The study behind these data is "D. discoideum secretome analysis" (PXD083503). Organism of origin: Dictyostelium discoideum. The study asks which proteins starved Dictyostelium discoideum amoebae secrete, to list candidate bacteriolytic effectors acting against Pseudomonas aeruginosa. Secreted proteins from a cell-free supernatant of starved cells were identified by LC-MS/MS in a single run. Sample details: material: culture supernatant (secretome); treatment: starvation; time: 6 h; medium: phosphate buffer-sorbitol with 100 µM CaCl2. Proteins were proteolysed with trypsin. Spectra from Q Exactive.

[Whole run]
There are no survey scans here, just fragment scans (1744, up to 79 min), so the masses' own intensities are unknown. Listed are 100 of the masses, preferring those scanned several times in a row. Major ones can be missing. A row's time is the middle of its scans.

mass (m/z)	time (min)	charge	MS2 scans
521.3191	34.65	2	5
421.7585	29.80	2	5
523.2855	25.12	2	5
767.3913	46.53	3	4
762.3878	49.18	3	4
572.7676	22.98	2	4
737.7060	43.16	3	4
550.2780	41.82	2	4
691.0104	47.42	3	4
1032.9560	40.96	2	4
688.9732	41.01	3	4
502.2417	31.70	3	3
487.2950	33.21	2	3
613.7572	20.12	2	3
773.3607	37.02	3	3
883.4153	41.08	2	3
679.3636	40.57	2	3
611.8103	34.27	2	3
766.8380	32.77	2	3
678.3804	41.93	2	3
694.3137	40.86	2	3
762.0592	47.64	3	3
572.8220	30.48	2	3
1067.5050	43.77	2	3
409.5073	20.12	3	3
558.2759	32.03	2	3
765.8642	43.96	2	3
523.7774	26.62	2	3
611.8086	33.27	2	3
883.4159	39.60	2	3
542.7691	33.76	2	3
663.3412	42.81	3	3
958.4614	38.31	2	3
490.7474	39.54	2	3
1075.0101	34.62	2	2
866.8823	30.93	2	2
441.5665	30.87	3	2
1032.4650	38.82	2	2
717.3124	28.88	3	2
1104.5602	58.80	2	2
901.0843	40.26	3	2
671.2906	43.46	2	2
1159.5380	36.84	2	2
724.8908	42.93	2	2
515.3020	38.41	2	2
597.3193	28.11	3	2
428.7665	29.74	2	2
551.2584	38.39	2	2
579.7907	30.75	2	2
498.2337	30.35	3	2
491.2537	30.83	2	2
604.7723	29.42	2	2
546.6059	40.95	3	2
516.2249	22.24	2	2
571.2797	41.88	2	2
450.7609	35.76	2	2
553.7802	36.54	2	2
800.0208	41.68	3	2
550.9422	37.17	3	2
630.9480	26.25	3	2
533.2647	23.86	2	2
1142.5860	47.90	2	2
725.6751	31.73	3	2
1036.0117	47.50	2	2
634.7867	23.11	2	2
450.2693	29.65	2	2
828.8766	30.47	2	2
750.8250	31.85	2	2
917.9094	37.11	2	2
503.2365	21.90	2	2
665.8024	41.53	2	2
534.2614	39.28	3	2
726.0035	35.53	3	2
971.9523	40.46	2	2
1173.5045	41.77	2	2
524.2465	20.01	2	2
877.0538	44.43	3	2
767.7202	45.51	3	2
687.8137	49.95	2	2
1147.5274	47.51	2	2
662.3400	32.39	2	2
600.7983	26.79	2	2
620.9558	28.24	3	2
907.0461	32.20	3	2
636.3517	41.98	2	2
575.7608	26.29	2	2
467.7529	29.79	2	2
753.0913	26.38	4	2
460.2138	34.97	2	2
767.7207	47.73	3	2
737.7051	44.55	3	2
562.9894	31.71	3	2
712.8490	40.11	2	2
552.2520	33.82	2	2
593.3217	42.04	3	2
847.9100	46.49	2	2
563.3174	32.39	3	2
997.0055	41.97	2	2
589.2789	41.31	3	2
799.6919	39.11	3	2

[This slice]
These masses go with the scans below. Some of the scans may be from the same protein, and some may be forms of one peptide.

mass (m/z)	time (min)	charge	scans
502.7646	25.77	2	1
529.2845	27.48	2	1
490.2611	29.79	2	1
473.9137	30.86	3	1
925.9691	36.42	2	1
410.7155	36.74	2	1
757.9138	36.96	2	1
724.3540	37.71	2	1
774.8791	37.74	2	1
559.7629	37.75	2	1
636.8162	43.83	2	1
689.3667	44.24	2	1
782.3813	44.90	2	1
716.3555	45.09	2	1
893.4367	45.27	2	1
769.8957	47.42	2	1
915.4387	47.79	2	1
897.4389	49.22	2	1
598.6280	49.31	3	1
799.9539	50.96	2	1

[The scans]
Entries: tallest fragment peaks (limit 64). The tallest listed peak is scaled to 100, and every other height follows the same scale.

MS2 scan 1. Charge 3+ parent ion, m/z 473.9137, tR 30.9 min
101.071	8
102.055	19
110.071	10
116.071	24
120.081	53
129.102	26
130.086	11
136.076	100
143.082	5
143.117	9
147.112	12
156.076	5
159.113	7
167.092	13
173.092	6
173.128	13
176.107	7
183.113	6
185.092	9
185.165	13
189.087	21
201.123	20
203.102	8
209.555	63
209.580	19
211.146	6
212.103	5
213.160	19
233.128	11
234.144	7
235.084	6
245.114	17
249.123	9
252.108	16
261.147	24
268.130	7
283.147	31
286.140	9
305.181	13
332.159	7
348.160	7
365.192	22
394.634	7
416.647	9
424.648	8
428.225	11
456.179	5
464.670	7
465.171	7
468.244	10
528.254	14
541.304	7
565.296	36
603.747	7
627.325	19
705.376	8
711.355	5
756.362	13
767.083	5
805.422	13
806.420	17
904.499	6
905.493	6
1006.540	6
Fragment ions:
m/z 147.112: y1
m/z 234.144: y2
m/z 305.181: y3
m/z 468.244: y4
m/z 565.296: y5
m/z 283.147: y5++
m/z 252.108: b2
m/z 365.192: b3
m/z 528.254: b4
m/z 627.325: b5
m/z 756.362: b6
m/z 428.225: b7++
m/z 129.102: y1-H2O
m/z 130.086: y1-NH3
m/z 235.084: b2-NH3
m/z 332.159: internal PYA
m/z 102.055: imm. E
m/z 110.071: imm. H
m/z 136.076: imm. Y
Sequence: NHIYVEVPYASK, high

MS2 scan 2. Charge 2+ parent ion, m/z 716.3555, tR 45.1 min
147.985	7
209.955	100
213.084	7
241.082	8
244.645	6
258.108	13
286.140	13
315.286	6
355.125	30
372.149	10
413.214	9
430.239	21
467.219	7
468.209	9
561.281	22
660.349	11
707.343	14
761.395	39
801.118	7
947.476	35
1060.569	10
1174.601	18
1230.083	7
Fragment ions:
m/z 430.239: y4
m/z 561.281: y5
m/z 660.349: y6
m/z 761.395: y7
m/z 947.476: y8
m/z 1060.569: y9
m/z 1174.601: y10
m/z 258.108: b2
m/z 372.149: b3
m/z 413.214: y4-NH3
m/z 241.082: b2-NH3
m/z 355.125: b3-NH3
m/z 467.219: b4-H2O
m/z 468.209: b4-NH3
m/z 707.343: p-H2O++
Sequence: QENLWTVMPTGR, high

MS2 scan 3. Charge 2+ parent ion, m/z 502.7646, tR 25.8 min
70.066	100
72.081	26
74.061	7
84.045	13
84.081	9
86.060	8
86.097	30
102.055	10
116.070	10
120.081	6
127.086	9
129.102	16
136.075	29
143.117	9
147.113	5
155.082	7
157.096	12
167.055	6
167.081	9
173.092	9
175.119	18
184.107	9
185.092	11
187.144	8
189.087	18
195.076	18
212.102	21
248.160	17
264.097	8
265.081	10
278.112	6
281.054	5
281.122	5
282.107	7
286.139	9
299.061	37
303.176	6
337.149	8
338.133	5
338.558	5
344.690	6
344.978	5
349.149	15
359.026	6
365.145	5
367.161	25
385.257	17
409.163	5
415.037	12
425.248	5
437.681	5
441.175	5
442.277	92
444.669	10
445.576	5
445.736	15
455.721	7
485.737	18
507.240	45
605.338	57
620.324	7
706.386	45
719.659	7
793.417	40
Fragment ions:
m/z 175.119: y1
m/z 385.257: y3
m/z 442.277: y4
m/z 605.338: y5
m/z 303.176: y5++
m/z 706.386: y6
m/z 793.417: y7
m/z 445.736: y8++
m/z 212.102: b2
m/z 425.248: y4-NH3
m/z 344.690: y6-H2O++
m/z 195.076: b2-NH3
m/z 281.122: b3-H2O
m/z 282.107: b3-NH3
m/z 184.107: a2
m/z 127.086: internal GP-CO
m/z 155.082: internal GP
m/z 157.096: internal PS-CO
m/z 167.081: internal PS-H2O
m/z 185.092: internal PS
m/z 189.087: internal ST
m/z 286.139: internal PST
m/z 70.066: imm. P
m/z 74.061: imm. T
m/z 86.097: imm. L/I
m/z 136.075: imm. Y
Sequence: NPSTYGPIR, fairly high

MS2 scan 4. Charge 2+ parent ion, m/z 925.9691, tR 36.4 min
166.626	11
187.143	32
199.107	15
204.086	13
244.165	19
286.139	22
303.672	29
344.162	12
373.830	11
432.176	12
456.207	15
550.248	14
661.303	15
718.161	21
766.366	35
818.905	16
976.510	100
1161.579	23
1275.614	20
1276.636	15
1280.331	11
Fragment ions:
m/z 244.165: y2
m/z 766.366: y7
m/z 976.510: y9
m/z 1161.579: y11
m/z 1275.614: y12
m/z 818.905: y15++
m/z 187.143: a2
m/z 199.107: internal PT
Sequence: TLPTYNGQPIGTYSNPK, fairly high

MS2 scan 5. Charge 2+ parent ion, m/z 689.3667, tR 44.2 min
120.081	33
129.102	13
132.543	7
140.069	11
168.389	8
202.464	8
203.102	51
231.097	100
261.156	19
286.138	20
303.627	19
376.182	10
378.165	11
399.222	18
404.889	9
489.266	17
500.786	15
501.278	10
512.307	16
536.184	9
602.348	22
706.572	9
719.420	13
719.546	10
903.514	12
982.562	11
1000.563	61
Fragment ions:
m/z 261.156: y2
m/z 376.182: y3
m/z 489.266: y4
m/z 602.348: y5
m/z 903.514: y8
m/z 1000.563: y9
m/z 500.786: y9++
m/z 231.097: b2
m/z 378.165: b3
m/z 129.102: y1-H2O
m/z 982.562: y9-H2O
m/z 203.102: a2
m/z 286.138: internal PST
m/z 399.222: internal PSTL
m/z 512.307: internal PSTLI
m/z 120.081: imm. F
Sequence: TEFPSTLIIDNK, high

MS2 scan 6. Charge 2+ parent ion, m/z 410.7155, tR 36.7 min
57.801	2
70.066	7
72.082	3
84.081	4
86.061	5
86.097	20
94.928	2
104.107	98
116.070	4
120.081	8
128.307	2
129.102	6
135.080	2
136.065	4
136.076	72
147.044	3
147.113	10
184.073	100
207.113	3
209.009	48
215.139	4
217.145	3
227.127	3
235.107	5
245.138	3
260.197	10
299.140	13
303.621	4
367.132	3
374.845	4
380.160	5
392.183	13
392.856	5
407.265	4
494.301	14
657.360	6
Fragment ions: none
Sequence: no peptide assigned

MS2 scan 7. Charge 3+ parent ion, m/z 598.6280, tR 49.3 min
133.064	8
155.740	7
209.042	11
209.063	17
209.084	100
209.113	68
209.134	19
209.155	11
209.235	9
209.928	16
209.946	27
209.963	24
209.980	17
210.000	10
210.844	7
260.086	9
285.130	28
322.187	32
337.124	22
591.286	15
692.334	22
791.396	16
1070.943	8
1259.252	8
Fragment ions:
m/z 322.187: y2
m/z 591.286: y5
m/z 692.334: y6
m/z 791.396: y7
m/z 260.086: b3
Sequence: SGDITGPDFIVTGPDFR, fairly high

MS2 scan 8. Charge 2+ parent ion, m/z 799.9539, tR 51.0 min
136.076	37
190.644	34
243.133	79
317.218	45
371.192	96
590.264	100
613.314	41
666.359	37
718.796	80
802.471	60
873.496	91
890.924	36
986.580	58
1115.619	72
Fragment ions:
m/z 317.218: y3
m/z 802.471: y8
m/z 873.496: y9
m/z 986.580: y10
m/z 1115.619: y11
m/z 243.133: b2
m/z 371.192: b3
m/z 613.314: b5
Sequence: IEQLELASAVVELGK, high

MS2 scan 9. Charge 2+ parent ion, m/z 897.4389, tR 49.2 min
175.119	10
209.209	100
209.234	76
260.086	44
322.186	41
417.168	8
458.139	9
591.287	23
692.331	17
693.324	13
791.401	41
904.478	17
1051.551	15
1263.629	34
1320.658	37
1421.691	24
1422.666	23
The same neutral mass as scan 7, in a different charge state and at about the same time. Shared peaks include scan 7's b3, y2, y5, y6 and y7.
Fragment ions:
m/z 175.119: y1
m/z 322.186: y2
m/z 591.287: y5
m/z 692.331: y6
m/z 791.401: y7
m/z 904.478: y8
m/z 1051.551: y9
m/z 1263.629: y11
m/z 1320.658: y12
m/z 1421.691: y13
m/z 260.086: b3
Sequence: SGDITGPDFIVTGPDFR, high

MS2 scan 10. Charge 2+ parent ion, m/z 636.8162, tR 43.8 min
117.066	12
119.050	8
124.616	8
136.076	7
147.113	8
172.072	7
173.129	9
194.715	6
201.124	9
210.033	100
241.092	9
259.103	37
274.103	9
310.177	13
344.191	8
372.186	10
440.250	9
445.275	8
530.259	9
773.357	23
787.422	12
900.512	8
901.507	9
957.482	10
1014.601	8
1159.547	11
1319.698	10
Fragment ions:
m/z 147.113: y1
m/z 310.177: y2
m/z 530.259: y4
m/z 773.357: y6
m/z 957.482: y8
m/z 1159.547: y10
m/z 201.124: b2
m/z 173.129: a2
m/z 274.103: internal SDA
m/z 136.076: imm. Y
Sequence: ISDALGWGYYK, high

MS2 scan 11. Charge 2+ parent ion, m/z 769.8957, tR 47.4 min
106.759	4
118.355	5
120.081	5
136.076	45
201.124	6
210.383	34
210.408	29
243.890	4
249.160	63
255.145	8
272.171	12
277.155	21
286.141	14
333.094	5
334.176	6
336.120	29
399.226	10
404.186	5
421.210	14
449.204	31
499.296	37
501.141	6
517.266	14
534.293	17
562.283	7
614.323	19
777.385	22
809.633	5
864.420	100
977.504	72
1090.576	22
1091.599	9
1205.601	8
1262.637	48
Fragment ions:
m/z 272.171: y2
m/z 499.296: y4
m/z 614.323: y5
m/z 777.385: y6
m/z 864.420: y7
m/z 977.504: y8
m/z 1090.576: y9
m/z 1205.601: y10
m/z 1262.637: y11
m/z 277.155: b2
m/z 334.176: b3
m/z 449.204: b4
m/z 562.283: b5
m/z 255.145: y2-NH3
m/z 249.160: a2
m/z 421.210: a4
m/z 534.293: a5
m/z 201.124: internal IS
m/z 286.141: internal GDI
m/z 336.120: internal YGD
m/z 399.226: internal GDII
m/z 136.076: imm. Y
Sequence: LYGDIISYDLNPR, high

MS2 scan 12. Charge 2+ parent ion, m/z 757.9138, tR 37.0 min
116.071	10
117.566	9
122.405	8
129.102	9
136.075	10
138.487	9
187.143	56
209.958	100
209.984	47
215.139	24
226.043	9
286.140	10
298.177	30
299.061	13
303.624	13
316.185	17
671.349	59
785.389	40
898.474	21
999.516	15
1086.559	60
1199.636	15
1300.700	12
Fragment ions:
m/z 671.349: y7
m/z 785.389: y8
m/z 898.474: y9
m/z 999.516: y10
m/z 1086.559: y11
m/z 1199.636: y12
m/z 1300.700: y13
m/z 215.139: b2
m/z 316.185: b3
m/z 298.177: b3-H2O
m/z 187.143: a2
Sequence: TITISTLNPSGTGPR, high

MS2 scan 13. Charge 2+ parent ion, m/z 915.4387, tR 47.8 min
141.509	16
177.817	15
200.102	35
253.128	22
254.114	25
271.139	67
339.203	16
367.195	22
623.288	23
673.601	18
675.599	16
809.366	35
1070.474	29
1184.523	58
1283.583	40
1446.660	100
Fragment ions:
m/z 623.288: y5
m/z 809.366: y6
m/z 1070.474: y8
m/z 1184.523: y9
m/z 1283.583: y10
m/z 1446.660: y11
m/z 200.102: b2
m/z 271.139: b3
m/z 253.128: b3-H2O
m/z 254.114: b3-NH3
m/z 367.195: b4-NH3
Sequence: QAAIYVNNFWNNYGR, high

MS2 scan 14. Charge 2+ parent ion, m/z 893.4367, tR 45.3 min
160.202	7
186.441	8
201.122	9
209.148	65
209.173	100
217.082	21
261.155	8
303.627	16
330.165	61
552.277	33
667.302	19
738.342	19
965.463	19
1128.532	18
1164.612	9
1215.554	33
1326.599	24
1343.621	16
Fragment ions:
m/z 261.155: y2
m/z 552.277: y5
m/z 667.302: y6
m/z 738.342: y7
m/z 965.463: y9
m/z 1128.532: y10
m/z 1215.554: y11
m/z 1343.621: y12
m/z 217.082: b2
m/z 330.165: b3
m/z 1326.599: y12-NH3
Sequence: TDIIQSYNLADGSFNK, high

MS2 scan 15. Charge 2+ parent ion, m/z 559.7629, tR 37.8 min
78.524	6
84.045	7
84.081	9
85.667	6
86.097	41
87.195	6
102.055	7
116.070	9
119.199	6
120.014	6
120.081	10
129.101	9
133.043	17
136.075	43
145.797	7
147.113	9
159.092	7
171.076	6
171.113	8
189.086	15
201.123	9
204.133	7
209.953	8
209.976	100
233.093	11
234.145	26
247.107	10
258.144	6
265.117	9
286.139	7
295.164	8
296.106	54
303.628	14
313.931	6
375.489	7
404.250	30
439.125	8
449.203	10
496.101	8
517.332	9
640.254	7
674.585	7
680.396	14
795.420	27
Fragment ions:
m/z 147.113: y1
m/z 234.145: y2
m/z 404.250: y4
m/z 517.332: y5
m/z 680.396: y6
m/z 795.420: y7
m/z 439.125: b3
m/z 129.101: y1-H2O
m/z 133.043: a1
m/z 296.106: a2
m/z 171.113: internal LG
m/z 201.123: internal LS
m/z 258.144: internal GLS
m/z 449.203: internal DYLG
m/z 84.081: imm. K-NH3
m/z 86.097: imm. L/I
m/z 136.075: imm. Y
Sequence: C[+57.0215]YDYLGLSK, high

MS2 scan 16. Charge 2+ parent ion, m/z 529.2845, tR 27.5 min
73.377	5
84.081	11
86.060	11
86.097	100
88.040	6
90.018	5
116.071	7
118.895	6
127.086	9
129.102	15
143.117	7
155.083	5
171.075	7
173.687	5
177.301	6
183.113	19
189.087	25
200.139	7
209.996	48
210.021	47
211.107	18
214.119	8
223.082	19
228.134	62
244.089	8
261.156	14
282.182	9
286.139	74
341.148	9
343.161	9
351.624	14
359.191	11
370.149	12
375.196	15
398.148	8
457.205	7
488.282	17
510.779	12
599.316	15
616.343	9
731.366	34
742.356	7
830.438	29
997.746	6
Fragment ions:
m/z 261.156: y2
m/z 375.196: y3
m/z 488.282: y4
m/z 616.343: y5
m/z 731.366: y6
m/z 830.438: y7
m/z 228.134: b2
m/z 129.102: y1-H2O
m/z 599.316: y5-NH3
m/z 211.107: b2-NH3
m/z 200.139: a2
m/z 214.119: internal NV
m/z 343.161: internal VDQ
m/z 457.205: internal NVDQ
m/z 84.081: imm. K-NH3
m/z 86.097: imm. L/I
m/z 88.040: imm. D
Sequence: LNVDQLNNK, high

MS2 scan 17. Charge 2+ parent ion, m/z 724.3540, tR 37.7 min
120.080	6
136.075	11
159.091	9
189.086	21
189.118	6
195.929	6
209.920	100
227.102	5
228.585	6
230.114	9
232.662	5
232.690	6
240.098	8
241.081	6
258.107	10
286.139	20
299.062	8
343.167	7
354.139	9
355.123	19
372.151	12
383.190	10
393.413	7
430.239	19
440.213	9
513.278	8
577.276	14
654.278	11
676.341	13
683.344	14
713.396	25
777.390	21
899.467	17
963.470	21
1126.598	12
Relative to scan 2, the neutral mass is about 16.00 Da heavier. The peaks in common include that scan's b2, b3 and y4. Moved by the same mass: that scan's y5 to 577.276, y6 to 676.341, y7 to 777.390, y8 to 963.470.
Fragment ions:
m/z 430.239: y4
m/z 577.276: y5
m/z 676.341: y6
m/z 777.390: y7
m/z 963.470: y8
m/z 258.107: b2
m/z 372.151: b3
m/z 513.278: y5-CH4SO
m/z 713.396: y7-CH4SO
m/z 899.467: y8-CH4SO
m/z 1126.598: y10-CH4SO
m/z 240.098: b2-H2O
m/z 241.081: b2-NH3
m/z 354.139: b3-H2O
m/z 355.123: b3-NH3
m/z 654.278: b5-NH3
m/z 230.114: a2
m/z 159.091: imm. W
Sequence: QENLWTVM[+15.9949]PTGR, high

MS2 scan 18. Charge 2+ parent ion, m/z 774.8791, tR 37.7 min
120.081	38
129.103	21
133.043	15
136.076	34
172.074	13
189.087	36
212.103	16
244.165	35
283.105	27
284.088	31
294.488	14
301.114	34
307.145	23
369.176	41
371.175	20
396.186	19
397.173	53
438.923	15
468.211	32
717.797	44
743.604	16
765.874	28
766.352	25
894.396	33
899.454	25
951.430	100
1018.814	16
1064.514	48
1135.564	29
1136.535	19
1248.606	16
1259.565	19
Fragment ions:
m/z 244.165: y2
m/z 766.352: y7
m/z 951.430: y10
m/z 1064.514: y11
m/z 1135.564: y12
m/z 301.114: b3
m/z 129.103: y1-H2O
m/z 283.105: b3-H2O
m/z 284.088: b3-NH3
m/z 396.186: b4-H2O
m/z 397.173: b4-NH3
m/z 468.211: b5-NH3
m/z 765.874: p-H2O++
m/z 120.081: imm. F
m/z 133.043: imm. C(cam)
Sequence: QGDLALGGAC[+57.0215]ASGFPK, fairly high

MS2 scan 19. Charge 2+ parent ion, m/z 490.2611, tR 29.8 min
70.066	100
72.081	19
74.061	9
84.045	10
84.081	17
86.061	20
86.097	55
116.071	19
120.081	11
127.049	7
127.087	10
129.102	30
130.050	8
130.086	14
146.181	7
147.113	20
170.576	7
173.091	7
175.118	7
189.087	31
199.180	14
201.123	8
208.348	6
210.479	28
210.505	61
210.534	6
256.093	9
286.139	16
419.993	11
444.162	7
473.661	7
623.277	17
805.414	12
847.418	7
Fragment ions: none
Sequence: not identified

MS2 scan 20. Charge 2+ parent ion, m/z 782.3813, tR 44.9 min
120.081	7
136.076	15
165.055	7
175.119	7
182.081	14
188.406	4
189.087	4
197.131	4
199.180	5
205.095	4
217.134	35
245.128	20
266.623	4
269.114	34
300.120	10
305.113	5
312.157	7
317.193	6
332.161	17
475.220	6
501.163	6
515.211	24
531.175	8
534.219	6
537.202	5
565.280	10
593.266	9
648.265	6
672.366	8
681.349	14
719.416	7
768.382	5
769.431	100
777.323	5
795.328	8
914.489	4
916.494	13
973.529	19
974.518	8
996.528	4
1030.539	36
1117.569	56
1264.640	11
Fragment ions:
m/z 175.119: y1
m/z 317.193: y3
m/z 769.431: y8
m/z 916.494: y9
m/z 973.529: y10
m/z 1030.539: y11
m/z 1117.569: y12
m/z 1264.640: y13
m/z 681.349: y14++
m/z 300.120: b3
m/z 534.219: b5
m/z 648.265: b7
m/z 795.328: b8
m/z 777.323: b8-H2O
m/z 205.095: internal GF
m/z 217.134: internal PF-CO
m/z 245.128: internal PF
m/z 332.161: internal PFS
m/z 593.266: internal PFSGGF
m/z 120.081: imm. F
Sequence: SDPFSGGFPGNAIAAR, high

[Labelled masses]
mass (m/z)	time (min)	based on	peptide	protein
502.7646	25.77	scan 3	NPSTYGPIR	Peptidase S9 prolyl oligopeptidase catalytic domain-containing protein (Q54C12)
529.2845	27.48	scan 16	LNVDQLNNK	SMP-30/Gluconolactonase/LRE-like region domain-containing protein (Q556V7)
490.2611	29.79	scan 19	no label	-
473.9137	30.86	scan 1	NHIYVEVPYASK	SMP-30/Gluconolactonase/LRE-like region domain-containing protein (Q556V7)
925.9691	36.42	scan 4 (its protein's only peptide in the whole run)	TLPTYNGQPIGTYSNPK	Purple acid phosphatase (Q54BS2) (rests on one peptide)
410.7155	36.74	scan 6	no label	-
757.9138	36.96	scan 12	TITISTLNPSGTGPR	Peptidase S9 prolyl oligopeptidase catalytic domain-containing protein (Q54C12)
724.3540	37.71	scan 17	QENLWTVM[+15.9949]PTGR	Peptidase S9 prolyl oligopeptidase catalytic domain-containing protein (Q54C12)
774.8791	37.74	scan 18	QGDLALGGAC[+57.0215]ASGFPK	Peptidase S9 prolyl oligopeptidase catalytic domain-containing protein (Q54C12)
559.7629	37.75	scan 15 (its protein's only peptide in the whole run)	C[+57.0215]YDYLGLSK	ctbs1 (rests on one peptide)
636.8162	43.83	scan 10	ISDALGWGYYK	plbF
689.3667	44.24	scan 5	TEFPSTLIIDNK	Peptidase S9 prolyl oligopeptidase catalytic domain-containing protein (Q54C12)
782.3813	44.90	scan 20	SDPFSGGFPGNAIAAR	plbF
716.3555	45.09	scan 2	QENLWTVMPTGR	Peptidase S9 prolyl oligopeptidase catalytic domain-containing protein (Q54C12)
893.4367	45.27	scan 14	TDIIQSYNLADGSFNK	SMP-30/Gluconolactonase/LRE-like region domain-containing protein (Q556V7)
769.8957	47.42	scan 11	LYGDIISYDLNPR	plbF
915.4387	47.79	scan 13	QAAIYVNNFWNNYGR	Peptidase S9 prolyl oligopeptidase catalytic domain-containing protein (Q54C12)
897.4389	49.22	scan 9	SGDITGPDFIVTGPDFR	Peptidase S9 prolyl oligopeptidase catalytic domain-containing protein (Q54C12)
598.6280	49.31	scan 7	SGDITGPDFIVTGPDFR	Peptidase S9 prolyl oligopeptidase catalytic domain-containing protein (Q54C12)
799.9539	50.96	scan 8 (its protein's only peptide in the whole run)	IEQLELASAVVELGK	atp9 (rests on one peptide)

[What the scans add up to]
- Scans 1, 14 and 16: 3 peptides of SMP-30/Gluconolactonase/LRE-like region domain-containing protein (DDB_G0273085, Q556V7). These scans cover residues 145-153, 295-306 and 404-419 of its 443 residues.
- Scans 2, 3, 5, 7, 9, 12, 13, 17 and 18: 7 peptides of Peptidase S9 prolyl oligopeptidase catalytic domain-containing protein (DDB_G0293204, Q54C12). These scans cover residues 389-400, 463-478, 593-607, 657-668, 712-720, 746-760 and 867-883 of its 914 residues.
- Scans 10, 11 and 20: 3 peptides of Phospholipase B-like protein F (plbF, Q554H5). These scans cover residues 52-62, 425-437 and 465-480 of its 563 residues.